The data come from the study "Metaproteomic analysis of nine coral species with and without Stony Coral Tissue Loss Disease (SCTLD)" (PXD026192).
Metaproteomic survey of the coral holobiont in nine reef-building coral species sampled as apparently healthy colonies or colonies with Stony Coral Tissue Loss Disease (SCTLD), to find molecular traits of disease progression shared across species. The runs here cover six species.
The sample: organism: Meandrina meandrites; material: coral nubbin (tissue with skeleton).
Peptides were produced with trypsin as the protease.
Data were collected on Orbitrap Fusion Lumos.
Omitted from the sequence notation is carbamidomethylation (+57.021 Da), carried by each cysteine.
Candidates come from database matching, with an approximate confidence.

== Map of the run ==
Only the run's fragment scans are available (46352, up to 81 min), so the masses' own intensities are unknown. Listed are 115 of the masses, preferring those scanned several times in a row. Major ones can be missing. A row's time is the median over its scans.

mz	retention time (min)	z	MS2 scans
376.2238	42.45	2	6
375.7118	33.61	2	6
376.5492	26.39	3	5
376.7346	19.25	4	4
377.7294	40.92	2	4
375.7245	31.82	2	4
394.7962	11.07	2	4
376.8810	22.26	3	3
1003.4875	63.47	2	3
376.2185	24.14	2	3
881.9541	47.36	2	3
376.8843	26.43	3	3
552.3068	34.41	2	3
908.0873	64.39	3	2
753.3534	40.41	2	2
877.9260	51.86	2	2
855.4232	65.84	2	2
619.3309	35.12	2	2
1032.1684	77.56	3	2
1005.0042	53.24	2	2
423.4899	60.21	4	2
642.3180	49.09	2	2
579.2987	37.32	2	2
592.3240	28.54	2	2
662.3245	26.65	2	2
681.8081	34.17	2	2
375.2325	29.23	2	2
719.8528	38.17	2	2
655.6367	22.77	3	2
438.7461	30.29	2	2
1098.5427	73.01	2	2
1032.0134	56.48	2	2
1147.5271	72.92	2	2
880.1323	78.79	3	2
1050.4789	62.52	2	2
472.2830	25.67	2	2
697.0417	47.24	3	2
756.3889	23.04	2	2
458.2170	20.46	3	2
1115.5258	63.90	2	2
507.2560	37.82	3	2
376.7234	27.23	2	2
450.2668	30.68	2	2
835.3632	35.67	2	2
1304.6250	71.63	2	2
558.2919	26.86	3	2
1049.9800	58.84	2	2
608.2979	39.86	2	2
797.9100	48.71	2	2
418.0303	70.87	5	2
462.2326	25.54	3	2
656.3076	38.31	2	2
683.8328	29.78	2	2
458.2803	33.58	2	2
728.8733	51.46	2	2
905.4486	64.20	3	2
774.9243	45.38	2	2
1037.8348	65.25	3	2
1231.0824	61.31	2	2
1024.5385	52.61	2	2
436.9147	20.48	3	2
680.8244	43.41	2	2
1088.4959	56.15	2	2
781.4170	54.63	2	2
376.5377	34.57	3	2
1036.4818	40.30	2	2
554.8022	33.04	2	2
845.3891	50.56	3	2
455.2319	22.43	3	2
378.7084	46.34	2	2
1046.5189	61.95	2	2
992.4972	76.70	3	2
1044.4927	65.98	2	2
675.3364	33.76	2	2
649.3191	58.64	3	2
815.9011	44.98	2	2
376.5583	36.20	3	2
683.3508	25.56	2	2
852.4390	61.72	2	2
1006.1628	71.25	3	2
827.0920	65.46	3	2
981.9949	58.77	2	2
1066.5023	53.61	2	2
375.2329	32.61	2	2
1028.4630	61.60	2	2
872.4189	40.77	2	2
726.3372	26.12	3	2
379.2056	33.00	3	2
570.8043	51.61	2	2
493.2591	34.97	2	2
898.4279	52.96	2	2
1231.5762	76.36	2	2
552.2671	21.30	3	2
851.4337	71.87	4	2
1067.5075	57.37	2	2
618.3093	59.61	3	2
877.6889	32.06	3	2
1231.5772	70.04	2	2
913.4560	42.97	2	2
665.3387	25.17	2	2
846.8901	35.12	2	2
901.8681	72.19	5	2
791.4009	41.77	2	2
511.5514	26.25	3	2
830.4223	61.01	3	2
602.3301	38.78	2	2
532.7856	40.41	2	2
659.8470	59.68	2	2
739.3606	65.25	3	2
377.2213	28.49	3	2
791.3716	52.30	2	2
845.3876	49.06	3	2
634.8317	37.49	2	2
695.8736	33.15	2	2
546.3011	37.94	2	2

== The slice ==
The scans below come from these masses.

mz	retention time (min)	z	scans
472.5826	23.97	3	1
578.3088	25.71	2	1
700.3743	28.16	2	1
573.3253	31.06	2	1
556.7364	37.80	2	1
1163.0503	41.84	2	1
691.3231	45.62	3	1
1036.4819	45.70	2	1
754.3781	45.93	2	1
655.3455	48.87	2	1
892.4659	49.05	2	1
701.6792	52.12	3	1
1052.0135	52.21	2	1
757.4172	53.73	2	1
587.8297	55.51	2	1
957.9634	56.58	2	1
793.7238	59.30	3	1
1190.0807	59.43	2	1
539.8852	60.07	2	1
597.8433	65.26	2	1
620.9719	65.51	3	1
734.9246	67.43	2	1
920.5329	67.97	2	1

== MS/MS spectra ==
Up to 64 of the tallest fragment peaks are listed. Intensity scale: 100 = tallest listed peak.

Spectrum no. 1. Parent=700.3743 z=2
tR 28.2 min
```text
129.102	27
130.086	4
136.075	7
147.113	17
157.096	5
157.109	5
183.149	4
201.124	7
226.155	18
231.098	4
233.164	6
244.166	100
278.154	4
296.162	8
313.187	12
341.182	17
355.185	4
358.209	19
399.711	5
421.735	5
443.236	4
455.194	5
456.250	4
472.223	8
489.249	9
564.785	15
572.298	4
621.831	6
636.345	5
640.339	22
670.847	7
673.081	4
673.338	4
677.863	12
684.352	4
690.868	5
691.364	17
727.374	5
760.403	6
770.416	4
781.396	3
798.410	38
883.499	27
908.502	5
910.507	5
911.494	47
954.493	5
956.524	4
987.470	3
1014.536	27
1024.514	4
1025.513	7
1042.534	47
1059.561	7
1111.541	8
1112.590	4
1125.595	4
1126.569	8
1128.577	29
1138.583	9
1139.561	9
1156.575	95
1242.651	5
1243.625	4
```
Best match: RPISADSAIMNPK [99%]
Assignments: 129.102 y1-H2O | 130.086 y1-NH3 | 147.113 y1 | 201.124 internal-IS | 226.155 y2-H2O | 244.166 y2 | 341.182 y3-NH3 | 355.185 b7-H2O++ | 358.209 y3 | 399.711 b8++ | 456.250 b9++ | 472.223 y4-NH3 | 489.249 y4 | 564.785 y11-H2O++ | 640.339 b6 | 691.364 p-H2O++ | 727.374 b7 | 760.403 y7 | 770.416 a8 | 798.410 b8 | 883.499 a9 | 911.494 b9 | 1014.536 a10 | 1025.513 b10-NH3 | 1042.534 b10 | 1128.577 y11-H2O | 1139.561 b11-NH3 | 1156.575 b11 | 1243.625 y12

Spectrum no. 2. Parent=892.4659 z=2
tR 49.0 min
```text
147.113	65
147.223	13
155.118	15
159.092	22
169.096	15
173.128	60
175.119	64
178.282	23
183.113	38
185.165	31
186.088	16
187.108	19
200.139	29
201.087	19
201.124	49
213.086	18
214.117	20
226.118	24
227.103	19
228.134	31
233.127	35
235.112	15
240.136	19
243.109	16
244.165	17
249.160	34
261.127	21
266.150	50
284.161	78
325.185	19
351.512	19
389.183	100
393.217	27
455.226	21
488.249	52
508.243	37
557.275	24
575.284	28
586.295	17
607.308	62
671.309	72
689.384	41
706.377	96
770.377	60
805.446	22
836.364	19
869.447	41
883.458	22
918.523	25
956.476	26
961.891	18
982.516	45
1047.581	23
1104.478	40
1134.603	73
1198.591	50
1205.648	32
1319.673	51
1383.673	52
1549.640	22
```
Best match: LSTVNASELVVYDM(+15.99)VK [99%]
Assignments: 147.113 y1 | 173.128 a2 | 183.113 b2-H2O | 201.124 b2 | 284.161 b3-H2O | 393.217 y3 | 508.243 y4 | 607.308 y5-CH4SO | 671.309 y5 | 706.377 y6-CH4SO | 770.377 y6 | 805.446 y7-CH4SO | 869.447 y7 | 883.458 p-H2O++ | 918.523 y8-CH4SO | 982.516 y8 | 1134.603 y10-CH4SO | 1198.591 y10 | 1205.648 y11-CH4SO | 1383.673 y12

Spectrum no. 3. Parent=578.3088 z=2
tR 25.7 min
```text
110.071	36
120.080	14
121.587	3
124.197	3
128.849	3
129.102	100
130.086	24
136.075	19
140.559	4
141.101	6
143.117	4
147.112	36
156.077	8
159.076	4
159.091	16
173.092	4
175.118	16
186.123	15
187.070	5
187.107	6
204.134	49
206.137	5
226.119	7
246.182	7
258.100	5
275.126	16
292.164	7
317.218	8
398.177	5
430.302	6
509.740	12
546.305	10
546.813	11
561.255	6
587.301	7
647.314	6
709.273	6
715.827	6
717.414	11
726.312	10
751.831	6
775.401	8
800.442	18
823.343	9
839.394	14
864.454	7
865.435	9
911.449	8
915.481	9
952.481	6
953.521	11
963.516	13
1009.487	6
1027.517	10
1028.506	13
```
Best match: KYM(+15.99)GSE(+14.02)LLGK [85%]
Assignments: 129.102 y1-H2O | 130.086 y1-NH3 | 136.075 imm(Y) | 147.112 y1 | 186.123 y2-H2O | 187.107 y2-NH3 | 204.134 y2 | 292.164 b2 | 317.218 y3 | 430.302 y4 | 546.305 p-CH4SO++ | 717.414 y7 | 726.312 b6 | 775.401 b7-CH4SO | 839.394 b7 | 864.454 y8 | 952.481 b8 | 963.516 y9-CH4SO | 1027.517 y9

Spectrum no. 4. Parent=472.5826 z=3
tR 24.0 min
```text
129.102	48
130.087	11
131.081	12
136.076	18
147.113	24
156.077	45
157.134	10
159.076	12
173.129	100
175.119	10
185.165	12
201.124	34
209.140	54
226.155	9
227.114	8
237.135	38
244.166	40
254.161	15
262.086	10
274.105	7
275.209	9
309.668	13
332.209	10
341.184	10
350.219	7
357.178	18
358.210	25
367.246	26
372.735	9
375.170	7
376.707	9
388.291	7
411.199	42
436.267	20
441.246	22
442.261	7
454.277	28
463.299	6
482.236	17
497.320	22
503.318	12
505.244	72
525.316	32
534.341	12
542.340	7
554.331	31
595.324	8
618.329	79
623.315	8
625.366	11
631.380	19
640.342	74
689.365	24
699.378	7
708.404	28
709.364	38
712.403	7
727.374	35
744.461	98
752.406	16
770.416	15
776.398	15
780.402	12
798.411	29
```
Against scan 1, the neutral mass is about 15.99 Da heavier. Recurring here: that scan's b6, b7, b8, y1, y2 and y3. Moved by the same mass: that scan's y4 to 505.244, y7 to 776.398.
Best match: RPISADSAIM(+15.99)NPK [99%]
Assignments: 129.102 y1-H2O | 130.087 y1-NH3 | 131.081 internal-SA-CO | 147.113 y1 | 159.076 internal-SA | 173.129 internal-IS-CO | 175.119 b3-H2O++ | 201.124 internal-IS | 226.155 y2-H2O | 237.135 b2-NH3 | 244.166 y2 | 254.161 b2 | 262.086 internal-M(+15.99)N | 274.105 internal-SAD | 309.668 y5++ | 341.184 y3-NH3 | 350.219 b3-NH3 | 358.210 y3 | 367.246 b3 | 375.170 internal-IM(+15.99)N | 436.267 b4-H2O | 441.246 y4-CH4SO | 454.277 b4 | 497.320 a5 | 505.244 y4 | 525.316 b5 | 554.331 y5-CH4SO | 618.329 y5 | 623.315 b6-NH3 | 625.366 y6-CH4SO | 640.342 b6 | 689.365 y6 | 699.378 a7 | 709.364 b7-H2O | 712.403 y7-CH4SO | 727.374 b7 | 770.416 a8 | 776.398 y7 | 780.402 b8-H2O | 798.411 b8

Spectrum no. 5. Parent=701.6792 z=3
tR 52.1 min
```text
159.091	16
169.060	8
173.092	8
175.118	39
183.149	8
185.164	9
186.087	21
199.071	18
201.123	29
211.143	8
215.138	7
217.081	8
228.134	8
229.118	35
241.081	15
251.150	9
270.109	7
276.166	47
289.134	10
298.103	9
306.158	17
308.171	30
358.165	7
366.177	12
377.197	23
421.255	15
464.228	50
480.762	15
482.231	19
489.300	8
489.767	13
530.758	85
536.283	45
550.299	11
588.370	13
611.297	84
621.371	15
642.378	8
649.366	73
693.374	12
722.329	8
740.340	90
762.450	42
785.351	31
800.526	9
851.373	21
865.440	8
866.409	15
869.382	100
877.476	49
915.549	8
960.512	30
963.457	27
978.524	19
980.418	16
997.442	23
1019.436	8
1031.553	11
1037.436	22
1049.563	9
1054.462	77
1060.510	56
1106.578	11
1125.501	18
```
Best match: VAHLDILDTAGQEEFSAMR [99%]
Assignments: 173.092 internal-TA | 175.118 y1 | 186.087 internal-GQ | 199.071 internal-DT-H2O | 201.123 internal-LD-CO | 217.081 internal-DT | 229.118 internal-LD | 251.150 internal-HL | 289.134 y2-NH3 | 306.158 y2 | 308.171 b3 | 366.177 internal-HLD | 377.197 y3 | 421.255 b4 | 464.228 y4 | 480.762 b9-H2O++ | 489.767 b9++ | 536.283 b5 | 611.297 y5 | 621.371 a6 | 649.366 b6 | 722.329 y6-H2O | 740.340 y6 | 762.450 b7 | 851.373 y7-H2O | 869.382 y7 | 877.476 b8 | 960.512 b9-H2O | 978.524 b9 | 980.418 y8-NH3 | 997.442 y8 | 1031.553 b10-H2O | 1037.436 y9-NH3 | 1049.563 b10 | 1054.462 y9 | 1106.578 b11 | 1125.501 y10

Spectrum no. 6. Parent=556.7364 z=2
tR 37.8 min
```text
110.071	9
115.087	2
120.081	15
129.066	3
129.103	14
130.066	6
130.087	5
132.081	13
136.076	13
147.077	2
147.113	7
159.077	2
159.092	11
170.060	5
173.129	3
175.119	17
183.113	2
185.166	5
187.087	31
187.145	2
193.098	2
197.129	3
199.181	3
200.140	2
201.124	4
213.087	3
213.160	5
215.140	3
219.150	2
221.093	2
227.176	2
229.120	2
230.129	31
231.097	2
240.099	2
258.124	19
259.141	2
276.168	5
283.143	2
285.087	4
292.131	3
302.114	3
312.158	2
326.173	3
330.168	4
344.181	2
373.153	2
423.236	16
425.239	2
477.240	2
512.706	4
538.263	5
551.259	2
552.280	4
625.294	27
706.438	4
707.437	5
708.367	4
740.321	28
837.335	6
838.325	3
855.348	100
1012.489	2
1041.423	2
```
Best match: AWDDSDFTR [99%]
Assignments: 120.081 imm(F) | 159.092 imm(W) | 175.119 y1 | 230.129 a2 | 258.124 b2 | 259.141 y2-NH3 | 276.168 y2 | 302.114 internal-WD | 373.153 b3 | 423.236 y3 | 512.706 y8-NH3++ | 538.263 y4 | 625.294 y5 | 740.321 y6 | 837.335 y7-H2O | 838.325 y7-NH3 | 855.348 y7 | 1041.423 y8

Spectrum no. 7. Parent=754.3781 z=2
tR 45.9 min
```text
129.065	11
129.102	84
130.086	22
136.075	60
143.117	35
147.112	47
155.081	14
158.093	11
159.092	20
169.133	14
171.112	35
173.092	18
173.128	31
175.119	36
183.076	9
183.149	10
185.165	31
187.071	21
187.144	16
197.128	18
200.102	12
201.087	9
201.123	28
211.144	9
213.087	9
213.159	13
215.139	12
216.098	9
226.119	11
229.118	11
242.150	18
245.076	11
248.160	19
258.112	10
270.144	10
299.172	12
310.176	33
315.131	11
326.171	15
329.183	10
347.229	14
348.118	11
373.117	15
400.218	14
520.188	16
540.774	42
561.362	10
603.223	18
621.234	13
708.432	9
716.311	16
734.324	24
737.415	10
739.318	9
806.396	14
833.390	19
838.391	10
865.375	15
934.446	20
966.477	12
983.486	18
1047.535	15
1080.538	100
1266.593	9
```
Best match: GIAGEPCDFTIVTK [99%]
Assignments: 129.102 y1-H2O | 130.086 y1-NH3 | 143.117 a2 | 147.112 y1 | 171.112 b2 | 242.150 b3 | 248.160 y2 | 299.172 b4 | 347.229 y3 | 373.117 internal-PCD | 520.188 internal-PCDF | 540.774 y9++ | 561.362 y5 | 621.234 internal-PCDFT | 708.432 y6 | 983.486 y8 | 1080.538 y9 | 1266.593 y11

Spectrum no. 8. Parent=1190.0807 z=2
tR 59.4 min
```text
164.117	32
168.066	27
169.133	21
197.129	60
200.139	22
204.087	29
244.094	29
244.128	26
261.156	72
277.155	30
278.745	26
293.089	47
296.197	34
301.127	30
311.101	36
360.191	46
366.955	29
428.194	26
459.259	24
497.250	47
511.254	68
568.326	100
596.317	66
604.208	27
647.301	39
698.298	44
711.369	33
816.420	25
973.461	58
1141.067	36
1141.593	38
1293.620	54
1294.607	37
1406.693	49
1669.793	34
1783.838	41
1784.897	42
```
Best match: VPVYHPDEINEIFDSISYNK [90%]
Assignments: 169.133 a2 | 197.129 b2 | 244.094 internal-NE | 244.128 y2-NH3 | 261.156 y2 | 296.197 b3 | 301.127 internal-YH | 360.191 internal-PVY | 459.259 b4 | 497.250 internal-PVYH | 511.254 y4 | 568.326 a5 | 596.317 b5 | 698.298 internal-PDEINE | 711.369 y6 | 973.461 y8 | 1293.620 b11 | 1406.693 b12 | 1783.838 y15

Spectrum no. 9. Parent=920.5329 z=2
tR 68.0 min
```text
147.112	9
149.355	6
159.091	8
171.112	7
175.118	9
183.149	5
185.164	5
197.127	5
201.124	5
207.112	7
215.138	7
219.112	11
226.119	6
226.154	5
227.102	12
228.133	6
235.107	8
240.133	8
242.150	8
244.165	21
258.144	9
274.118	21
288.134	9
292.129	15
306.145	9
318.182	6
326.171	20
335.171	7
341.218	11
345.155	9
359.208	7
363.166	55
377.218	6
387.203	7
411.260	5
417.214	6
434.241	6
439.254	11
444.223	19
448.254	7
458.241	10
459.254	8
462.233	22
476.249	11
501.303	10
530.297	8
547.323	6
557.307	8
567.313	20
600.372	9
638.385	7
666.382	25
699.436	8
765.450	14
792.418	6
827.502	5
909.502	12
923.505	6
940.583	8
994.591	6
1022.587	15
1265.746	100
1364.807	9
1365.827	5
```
Best match: IGSFAVPEVIQVVSGLPK [99%]
Assignments: 147.112 y1 | 171.112 b2 | 226.154 y2-H2O | 240.133 b3-H2O | 244.165 y2 | 258.144 b3 | 274.118 internal-GSF-H2O | 288.134 internal-SFA-H2O | 292.129 internal-GSF | 306.145 internal-SFA | 318.182 internal-FAV | 326.171 internal-VPE | 341.218 internal-VIQ | 363.166 internal-GSFA | 387.203 b4-H2O | 439.254 internal-PEVI | 448.254 a5 | 458.241 b5-H2O | 476.249 b5 | 501.303 y5 | 557.307 b6-H2O | 567.313 internal-PEVIQ | 600.372 y6 | 666.382 internal-PEVIQV | 699.436 y7 | 827.502 y8 | 940.583 y9 | 1265.746 y12 | 1364.807 y13

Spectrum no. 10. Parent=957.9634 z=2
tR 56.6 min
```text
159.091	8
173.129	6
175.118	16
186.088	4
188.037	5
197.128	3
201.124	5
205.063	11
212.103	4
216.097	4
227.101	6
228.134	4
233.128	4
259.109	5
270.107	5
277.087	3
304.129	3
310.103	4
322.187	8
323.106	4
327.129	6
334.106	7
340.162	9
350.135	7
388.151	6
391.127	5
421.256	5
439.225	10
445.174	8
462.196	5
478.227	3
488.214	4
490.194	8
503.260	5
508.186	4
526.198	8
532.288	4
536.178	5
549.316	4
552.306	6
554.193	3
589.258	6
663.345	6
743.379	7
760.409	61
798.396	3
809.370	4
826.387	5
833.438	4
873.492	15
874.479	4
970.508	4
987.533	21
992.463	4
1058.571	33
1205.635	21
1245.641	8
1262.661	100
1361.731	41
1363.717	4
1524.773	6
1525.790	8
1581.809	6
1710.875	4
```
Best match: GM(+15.99)EGYVGFANLPNQVFR [99%]
Assignments: 175.118 y1 | 186.088 internal-AN | 205.063 b2 | 212.103 internal-PN | 228.134 internal-NL | 270.107 b3-CH4SO | 277.087 internal-M(+15.99)E | 322.187 y2 | 327.129 b4-CH4SO | 334.106 b3 | 340.162 internal-PNQ | 350.135 internal-EGY | 391.127 b4 | 421.256 y3 | 439.225 internal-NLPN | 490.194 b5-CH4SO | 526.198 a5 | 532.288 y4-NH3 | 536.178 b5-H2O | 549.316 y4 | 554.193 b5 | 589.258 b6-CH4SO | 743.379 y6-NH3 | 760.409 y6 | 873.492 y7 | 970.508 y8-NH3 | 987.533 y8 | 1058.571 y9 | 1205.635 y10 | 1245.641 y11-NH3 | 1262.661 y11 | 1361.731 y12 | 1581.809 y14

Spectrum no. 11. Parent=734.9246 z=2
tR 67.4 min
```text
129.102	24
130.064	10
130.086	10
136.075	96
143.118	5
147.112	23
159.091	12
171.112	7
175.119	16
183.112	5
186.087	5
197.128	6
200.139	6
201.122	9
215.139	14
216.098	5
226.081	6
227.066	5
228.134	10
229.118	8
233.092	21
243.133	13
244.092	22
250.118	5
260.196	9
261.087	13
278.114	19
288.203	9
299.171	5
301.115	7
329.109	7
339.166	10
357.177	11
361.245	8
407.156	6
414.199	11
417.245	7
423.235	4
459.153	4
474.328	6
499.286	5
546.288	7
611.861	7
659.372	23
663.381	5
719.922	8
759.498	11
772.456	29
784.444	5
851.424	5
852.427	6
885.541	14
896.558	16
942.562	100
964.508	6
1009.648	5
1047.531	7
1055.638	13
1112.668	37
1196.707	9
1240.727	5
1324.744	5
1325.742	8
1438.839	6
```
Best match: LDQGIGLILEELR [99%]
Assignments: 175.119 y1 | 201.122 a2 | 228.134 internal-GIG | 229.118 b2 | 288.203 y2 | 299.171 internal-QGI | 301.115 internal-DQG | 339.166 b3-H2O | 357.177 b3 | 414.199 b4 | 417.245 y3 | 546.288 y4 | 611.861 y11-H2O++ | 659.372 y5 | 772.456 y6 | 885.541 y7 | 942.562 y8 | 1055.638 y9 | 1112.668 y10 | 1240.727 y11
Probably mixed in: YNENLELEDAIHTAILTLK [z=3] - 147.112 y1 | 260.196 y2 | 278.114 b2 | 361.245 y3 | 407.156 b3 | 474.328 y4 | 759.498 y7 | 896.558 y8 | 1324.744 y12

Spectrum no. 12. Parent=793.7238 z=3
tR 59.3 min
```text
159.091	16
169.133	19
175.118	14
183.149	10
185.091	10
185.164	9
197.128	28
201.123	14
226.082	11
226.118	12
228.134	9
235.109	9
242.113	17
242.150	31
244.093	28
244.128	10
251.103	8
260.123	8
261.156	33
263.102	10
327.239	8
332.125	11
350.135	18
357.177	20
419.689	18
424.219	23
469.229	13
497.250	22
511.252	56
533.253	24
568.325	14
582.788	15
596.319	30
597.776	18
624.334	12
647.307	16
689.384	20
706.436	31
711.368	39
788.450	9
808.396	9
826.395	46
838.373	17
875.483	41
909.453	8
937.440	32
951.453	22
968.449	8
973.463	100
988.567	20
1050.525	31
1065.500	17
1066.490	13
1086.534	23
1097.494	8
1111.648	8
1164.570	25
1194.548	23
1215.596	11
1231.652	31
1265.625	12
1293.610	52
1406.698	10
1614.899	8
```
The same neutral mass as scan 8, in a different charge state and at about the same time. Recurring here: scan 8's b2, b5, b11, b12, y2, y4, y6 and y8.
Best match: VPVYHPDEINEIFDSISYNK [99%]
Assignments: 169.133 a2 | 197.128 b2 | 201.123 internal-SI | 226.082 internal-NE-H2O | 228.134 internal-IN | 235.109 internal-FD-CO | 244.093 internal-NE | 244.128 y2-NH3 | 251.103 internal-SY | 261.156 y2 | 263.102 internal-FD | 332.125 internal-FDS-H2O | 350.135 internal-FDS | 357.177 internal-EIN | 424.219 y3 | 469.229 b8++ | 497.250 internal-PVYH | 511.252 y4 | 568.325 a5 | 582.788 b10++ | 596.319 b5 | 624.334 y5 | 647.307 b11++ | 711.368 y6 | 808.396 b7 | 826.395 y7 | 937.440 b8 | 973.463 y8 | 1050.525 b9 | 1164.570 b10 | 1215.596 y10 | 1293.610 b11 | 1406.698 b12

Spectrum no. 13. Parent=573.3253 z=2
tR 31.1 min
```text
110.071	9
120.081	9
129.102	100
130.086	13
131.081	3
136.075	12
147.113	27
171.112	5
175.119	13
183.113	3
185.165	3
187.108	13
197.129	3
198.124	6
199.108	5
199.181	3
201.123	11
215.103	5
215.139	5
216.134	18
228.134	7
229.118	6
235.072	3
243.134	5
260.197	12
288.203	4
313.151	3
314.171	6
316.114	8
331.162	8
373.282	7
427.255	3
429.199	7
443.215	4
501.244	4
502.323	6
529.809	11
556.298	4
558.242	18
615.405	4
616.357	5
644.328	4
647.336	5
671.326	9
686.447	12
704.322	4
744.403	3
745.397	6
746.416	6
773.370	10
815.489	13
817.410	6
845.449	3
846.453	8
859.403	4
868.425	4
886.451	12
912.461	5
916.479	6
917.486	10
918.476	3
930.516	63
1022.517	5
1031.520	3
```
Best match: SKDEALEIIK [99%]
Assignments: 129.102 y1-H2O | 130.086 y1-NH3 | 147.113 y1 | 198.124 b2-H2O | 199.108 b2-NH3 | 216.134 b2 | 260.197 y2 | 313.151 b3-H2O | 314.171 internal-EAL | 316.114 internal-DEA | 331.162 b3 | 373.282 y3 | 427.255 internal-ALEI | 429.199 internal-DEAL | 443.215 internal-EALE | 502.323 y4 | 529.809 y9++ | 615.405 y5 | 644.328 b6 | 686.447 y6 | 773.370 b7 | 815.489 y7 | 886.451 b8 | 930.516 y8

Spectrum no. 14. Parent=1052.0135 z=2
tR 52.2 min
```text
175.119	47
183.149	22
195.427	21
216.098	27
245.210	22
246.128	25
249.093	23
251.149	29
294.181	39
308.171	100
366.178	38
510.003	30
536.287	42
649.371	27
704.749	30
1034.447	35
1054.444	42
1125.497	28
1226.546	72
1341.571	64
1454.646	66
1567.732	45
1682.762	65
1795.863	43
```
Same neutral mass as scan 5, at another charge and at about the same time. Recurring here: that scan's b3, b5, b6, y1, y9 and y10.
Best match: VAHLDILDTAGQEEFSAMR [99%]
Assignments: 175.119 y1 | 251.149 internal-HL | 308.171 b3 | 366.178 internal-HLD | 536.287 b5 | 649.371 b6 | 1054.444 y9 | 1125.497 y10 | 1226.546 y11 | 1341.571 y12 | 1454.646 y13 | 1567.732 y14 | 1682.762 y15 | 1795.863 y16

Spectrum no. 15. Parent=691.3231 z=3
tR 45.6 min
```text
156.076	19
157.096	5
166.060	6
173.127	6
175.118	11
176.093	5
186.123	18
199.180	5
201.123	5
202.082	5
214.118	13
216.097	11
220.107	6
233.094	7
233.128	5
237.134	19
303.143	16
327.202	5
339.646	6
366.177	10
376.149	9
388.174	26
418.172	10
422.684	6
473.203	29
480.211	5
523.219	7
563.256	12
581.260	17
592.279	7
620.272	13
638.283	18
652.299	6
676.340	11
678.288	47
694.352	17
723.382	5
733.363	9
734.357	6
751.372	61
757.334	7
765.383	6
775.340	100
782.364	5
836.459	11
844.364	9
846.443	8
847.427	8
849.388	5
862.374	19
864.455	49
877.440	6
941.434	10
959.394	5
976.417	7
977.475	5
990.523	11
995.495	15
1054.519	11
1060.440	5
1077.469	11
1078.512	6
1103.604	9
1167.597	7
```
Best match: LHENTIGVMTNSPPYDFH [99%]
Assignments: 156.076 y1 | 157.096 internal-GV | 202.082 internal-NS | 216.097 internal-NT | 233.094 internal-MT | 303.143 y2 | 339.646 y5++ | 376.149 internal-PYD | 388.174 y6++ | 418.172 y3 | 422.684 y7-H2O++ | 473.203 internal-PPYD | 523.219 internal-PYDF | 620.272 internal-PPYDF | 678.288 y5 | 757.334 y6-H2O | 765.383 b7 | 775.340 y6 | 836.459 a8 | 844.364 y7-H2O | 846.443 b8-H2O | 847.427 b8-NH3 | 862.374 y7 | 864.455 b8 | 959.394 y8-NH3 | 976.417 y8 | 977.475 b9-H2O | 995.495 b9 | 1060.440 y9-NH3 | 1077.469 y9

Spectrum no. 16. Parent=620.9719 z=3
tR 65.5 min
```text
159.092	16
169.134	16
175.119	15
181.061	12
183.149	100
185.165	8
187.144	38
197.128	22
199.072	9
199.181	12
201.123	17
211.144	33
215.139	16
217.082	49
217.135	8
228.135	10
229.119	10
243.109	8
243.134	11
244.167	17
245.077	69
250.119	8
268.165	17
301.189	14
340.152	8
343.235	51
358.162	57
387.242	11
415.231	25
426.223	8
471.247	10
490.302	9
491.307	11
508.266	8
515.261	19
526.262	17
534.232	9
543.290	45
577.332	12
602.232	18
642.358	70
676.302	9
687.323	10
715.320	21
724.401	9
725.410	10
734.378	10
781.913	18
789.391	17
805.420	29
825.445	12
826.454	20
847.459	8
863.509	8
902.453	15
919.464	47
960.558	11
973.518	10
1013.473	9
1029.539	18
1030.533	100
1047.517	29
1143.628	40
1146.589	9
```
Best match: DELEDLVQNYVQNGPK [99%]
Assignments: 217.082 a2 | 244.167 y2 | 245.077 b2 | 301.189 y3 | 340.152 b3-H2O | 358.162 b3 | 415.231 y4 | 471.247 internal-LEDL | 526.262 y5-NH3 | 543.290 y5 | 602.232 b5 | 642.358 y6 | 687.323 a6 | 715.320 b6 | 805.420 y7 | 919.464 y8 | 1047.517 y9 | 1146.589 y10

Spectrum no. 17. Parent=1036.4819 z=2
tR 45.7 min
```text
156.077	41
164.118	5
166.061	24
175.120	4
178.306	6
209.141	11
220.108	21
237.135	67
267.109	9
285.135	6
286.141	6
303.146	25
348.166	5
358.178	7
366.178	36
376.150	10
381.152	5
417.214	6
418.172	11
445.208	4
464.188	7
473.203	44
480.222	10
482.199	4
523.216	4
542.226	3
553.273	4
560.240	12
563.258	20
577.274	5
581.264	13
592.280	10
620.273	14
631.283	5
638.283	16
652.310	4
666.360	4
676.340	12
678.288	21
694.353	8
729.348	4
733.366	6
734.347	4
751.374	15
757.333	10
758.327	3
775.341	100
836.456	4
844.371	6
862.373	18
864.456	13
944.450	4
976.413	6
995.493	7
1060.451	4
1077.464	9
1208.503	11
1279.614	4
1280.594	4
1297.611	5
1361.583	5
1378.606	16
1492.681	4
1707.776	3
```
Same neutral mass as scan 15, in a different charge state and at about the same time. Recurring here: that scan's y1, y2, y3, y5, y6, y7, y8 and y9.
Best match: LHENTIGVMTNSPPYDFH [98%]
Assignments: 156.077 y1 | 285.135 y2-H2O | 303.146 y2 | 358.178 internal-PPY | 376.150 internal-PYD | 381.152 internal-HEN | 418.172 y3 | 445.208 internal-SPPY | 473.203 internal-PPYD | 482.199 internal-HENT | 523.216 internal-PYDF | 577.274 b5-H2O | 620.273 internal-PPYDF | 678.288 y5 | 757.333 y6-H2O | 775.341 y6 | 862.373 y7 | 864.456 b8 | 976.413 y8 | 995.493 b9 | 1077.464 y9 | 1208.503 y10 | 1279.614 b12-H2O | 1280.594 b12-NH3 | 1297.611 b12

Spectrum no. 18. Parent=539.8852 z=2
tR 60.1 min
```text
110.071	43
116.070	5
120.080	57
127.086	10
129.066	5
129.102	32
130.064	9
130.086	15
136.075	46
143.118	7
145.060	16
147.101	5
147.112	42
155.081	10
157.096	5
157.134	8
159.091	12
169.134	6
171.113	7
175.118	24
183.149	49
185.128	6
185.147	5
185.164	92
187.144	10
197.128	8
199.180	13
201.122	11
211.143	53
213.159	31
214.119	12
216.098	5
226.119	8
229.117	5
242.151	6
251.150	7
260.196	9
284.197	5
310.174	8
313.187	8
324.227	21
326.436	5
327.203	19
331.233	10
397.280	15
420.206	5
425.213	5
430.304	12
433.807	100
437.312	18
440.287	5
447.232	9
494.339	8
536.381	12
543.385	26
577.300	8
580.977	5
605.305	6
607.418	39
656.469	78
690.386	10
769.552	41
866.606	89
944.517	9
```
Best match: IVPLILVAIK [99%]
Assignments: 129.102 y1-H2O | 130.086 y1-NH3 | 143.118 internal-VA-CO | 147.112 y1 | 157.134 internal-AI-CO | 169.134 internal-VP-CO | 171.113 internal-VA | 183.149 internal-PL-CO | 185.128 internal-AI | 185.164 a2 | 197.128 internal-VP | 211.143 internal-PL | 213.159 b2 | 260.196 y2 | 284.197 internal-LVA | 324.227 internal-PLI | 331.233 y3 | 397.280 internal-ILVA | 430.304 y4 | 433.807 y8++ | 437.312 internal-PLIL | 536.381 b5 | 543.385 y5 | 607.418 internal-PLILVA | 656.469 y6 | 769.552 y7 | 866.606 y8

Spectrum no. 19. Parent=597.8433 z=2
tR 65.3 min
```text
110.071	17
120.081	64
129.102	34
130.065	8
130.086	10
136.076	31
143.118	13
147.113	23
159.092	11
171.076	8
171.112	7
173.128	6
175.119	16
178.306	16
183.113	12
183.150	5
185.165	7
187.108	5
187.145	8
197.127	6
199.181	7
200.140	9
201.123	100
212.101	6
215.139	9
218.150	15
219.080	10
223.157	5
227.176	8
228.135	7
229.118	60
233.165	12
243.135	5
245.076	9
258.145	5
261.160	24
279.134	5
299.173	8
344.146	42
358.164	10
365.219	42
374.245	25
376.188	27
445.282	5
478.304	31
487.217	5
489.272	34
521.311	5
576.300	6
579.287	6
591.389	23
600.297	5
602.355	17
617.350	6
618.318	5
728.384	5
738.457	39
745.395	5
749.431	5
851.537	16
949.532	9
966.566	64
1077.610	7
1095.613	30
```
Best match: VEDLFLLFAK [99%]
Assignments: 120.081 imm(F) | 129.102 y1-H2O | 130.086 y1-NH3 | 147.113 y1 | 199.181 internal-LL-CO | 200.140 y2-H2O | 201.123 a2 | 218.150 y2 | 227.176 internal-LL | 229.118 b2 | 233.165 internal-LF-CO | 245.076 internal-ED | 261.160 internal-LF | 344.146 b3 | 358.164 internal-EDL | 365.219 y3 | 374.245 internal-LFL | 376.188 internal-DLF | 445.282 internal-LLFA | 478.304 y4 | 489.272 internal-DLFL | 521.311 internal-FLLF | 591.389 y5 | 738.457 y6 | 851.537 y7 | 949.532 y8-NH3 | 966.566 y8 | 1077.610 y9-H2O | 1095.613 y9

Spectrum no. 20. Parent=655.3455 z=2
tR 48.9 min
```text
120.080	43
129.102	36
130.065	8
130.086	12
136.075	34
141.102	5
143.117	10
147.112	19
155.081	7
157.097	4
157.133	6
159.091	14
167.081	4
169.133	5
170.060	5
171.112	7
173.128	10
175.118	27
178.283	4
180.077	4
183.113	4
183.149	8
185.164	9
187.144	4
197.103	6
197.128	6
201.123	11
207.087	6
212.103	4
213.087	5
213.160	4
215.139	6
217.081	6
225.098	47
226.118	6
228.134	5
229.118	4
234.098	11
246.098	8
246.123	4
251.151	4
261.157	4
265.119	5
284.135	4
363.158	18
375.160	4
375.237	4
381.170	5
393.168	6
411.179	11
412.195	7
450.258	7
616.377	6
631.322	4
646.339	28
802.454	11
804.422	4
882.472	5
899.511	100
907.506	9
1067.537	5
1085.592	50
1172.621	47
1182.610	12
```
Best match: HSWPWQISLR [99%]
Assignments: 159.091 imm(W) | 173.128 internal-IS-CO | 175.118 y1 | 183.113 internal-IS-H2O | 197.103 a2 | 201.123 internal-IS | 207.087 b2-H2O | 225.098 b2 | 375.237 y3 | 393.168 b3-H2O | 411.179 b3 | 412.195 internal-PWQ | 450.258 y7++ | 616.377 y5 | 646.339 p-H2O++ | 802.454 y6 | 882.472 y7-NH3 | 899.511 y7 | 1085.592 y8 | 1172.621 y9

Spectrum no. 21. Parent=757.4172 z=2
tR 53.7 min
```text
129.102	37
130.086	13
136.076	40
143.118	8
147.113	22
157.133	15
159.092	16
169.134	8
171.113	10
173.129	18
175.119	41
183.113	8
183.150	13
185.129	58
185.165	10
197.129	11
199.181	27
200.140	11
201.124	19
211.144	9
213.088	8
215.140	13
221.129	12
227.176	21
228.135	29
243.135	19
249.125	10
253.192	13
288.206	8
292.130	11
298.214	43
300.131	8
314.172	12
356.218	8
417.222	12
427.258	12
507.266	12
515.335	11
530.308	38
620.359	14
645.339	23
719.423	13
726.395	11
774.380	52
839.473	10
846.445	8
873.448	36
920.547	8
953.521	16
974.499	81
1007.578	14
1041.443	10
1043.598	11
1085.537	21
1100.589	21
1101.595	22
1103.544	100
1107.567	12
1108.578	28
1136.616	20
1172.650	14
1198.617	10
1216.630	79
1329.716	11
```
Best match: IAILETVEDIQNR [99%]
Assignments: 157.133 a2 | 173.129 internal-TV-CO | 175.119 y1 | 183.113 internal-TV-H2O | 185.129 b2 | 199.181 internal-IL-CO | 201.124 internal-TV | 215.140 internal-LE-CO | 227.176 internal-IL | 243.135 internal-LE | 298.214 b3 | 356.218 internal-ILE | 417.222 y3 | 427.258 internal-AILE | 530.308 y4 | 645.339 y5 | 774.380 y6 | 873.448 y7 | 974.499 y8 | 1085.537 y9-H2O | 1103.544 y9 | 1198.617 y10-H2O | 1216.630 y10 | 1329.716 y11

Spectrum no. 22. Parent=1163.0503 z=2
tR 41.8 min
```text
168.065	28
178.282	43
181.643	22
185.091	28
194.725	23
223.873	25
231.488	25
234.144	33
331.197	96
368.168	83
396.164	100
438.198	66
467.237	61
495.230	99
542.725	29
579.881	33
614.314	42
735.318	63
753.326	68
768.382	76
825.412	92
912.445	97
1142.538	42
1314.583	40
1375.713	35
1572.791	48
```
Best match: SGNHVNGSPFSVMVSGPGPADPSK [90%]
Assignments: 185.091 internal-SP | 234.144 y2 | 331.197 y3 | 368.168 a4 | 396.164 b4 | 438.198 internal-PGPAD | 467.237 a5 | 495.230 b5 | 614.314 y6 | 735.318 b8-H2O | 753.326 b8 | 768.382 y8 | 825.412 y9 | 912.445 y10 | 1142.538 y12 | 1314.583 b13 | 1572.791 y16

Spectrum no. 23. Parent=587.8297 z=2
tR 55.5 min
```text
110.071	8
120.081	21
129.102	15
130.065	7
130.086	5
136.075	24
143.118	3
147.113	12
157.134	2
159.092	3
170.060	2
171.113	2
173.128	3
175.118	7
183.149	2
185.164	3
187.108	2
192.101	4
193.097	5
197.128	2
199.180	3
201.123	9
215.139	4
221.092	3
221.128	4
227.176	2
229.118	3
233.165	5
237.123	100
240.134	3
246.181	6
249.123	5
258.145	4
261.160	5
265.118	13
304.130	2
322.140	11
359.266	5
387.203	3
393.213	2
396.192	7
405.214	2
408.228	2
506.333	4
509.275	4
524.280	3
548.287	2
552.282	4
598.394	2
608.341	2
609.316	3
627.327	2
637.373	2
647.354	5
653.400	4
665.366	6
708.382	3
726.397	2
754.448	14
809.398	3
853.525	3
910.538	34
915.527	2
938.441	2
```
Best match: TYGVTFFLVK [99%]
Assignments: 120.081 imm(F) | 129.102 y1-H2O | 130.086 y1-NH3 | 136.075 imm(Y) | 147.113 y1 | 173.128 internal-VT-CO | 193.097 internal-YG-CO | 201.123 internal-VT | 221.092 internal-YG | 221.128 internal-TF-CO | 233.165 internal-FL-CO | 237.123 a2 | 240.134 internal-GVT-H2O | 246.181 y2 | 249.123 internal-TF | 258.145 internal-GVT | 261.160 internal-FL | 265.118 b2 | 304.130 b3-H2O | 322.140 b3 | 359.266 y3 | 396.192 internal-TFF | 405.214 internal-GVTF | 408.228 internal-FFL | 506.333 y4 | 509.275 internal-TFFL | 653.400 y5 | 754.448 y6 | 853.525 y7 | 910.538 y8

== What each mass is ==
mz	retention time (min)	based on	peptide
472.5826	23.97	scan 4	RPISADSAIM(+15.99)NPK
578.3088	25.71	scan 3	KYM(+15.99)GSE(+14.02)LLGK
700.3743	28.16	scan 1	RPISADSAIMNPK
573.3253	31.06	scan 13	SKDEALEIIK
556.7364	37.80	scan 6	AWDDSDFTR
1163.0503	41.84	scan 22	SGNHVNGSPFSVMVSGPGPADPSK
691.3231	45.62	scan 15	LHENTIGVMTNSPPYDFH
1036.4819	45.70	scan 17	LHENTIGVMTNSPPYDFH
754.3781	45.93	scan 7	GIAGEPCDFTIVTK
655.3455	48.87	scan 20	HSWPWQISLR
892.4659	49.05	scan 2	LSTVNASELVVYDM(+15.99)VK
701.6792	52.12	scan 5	VAHLDILDTAGQEEFSAMR
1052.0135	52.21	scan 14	VAHLDILDTAGQEEFSAMR
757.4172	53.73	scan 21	IAILETVEDIQNR
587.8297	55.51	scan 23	TYGVTFFLVK
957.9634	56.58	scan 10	GM(+15.99)EGYVGFANLPNQVFR
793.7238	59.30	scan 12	VPVYHPDEINEIFDSISYNK
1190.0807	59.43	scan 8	VPVYHPDEINEIFDSISYNK
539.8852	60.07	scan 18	IVPLILVAIK
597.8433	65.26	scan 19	VEDLFLLFAK
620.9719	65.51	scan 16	DELEDLVQNYVQNGPK
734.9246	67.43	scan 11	LDQGIGLILEELR
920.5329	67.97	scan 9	IGSFAVPEVIQVVSGLPK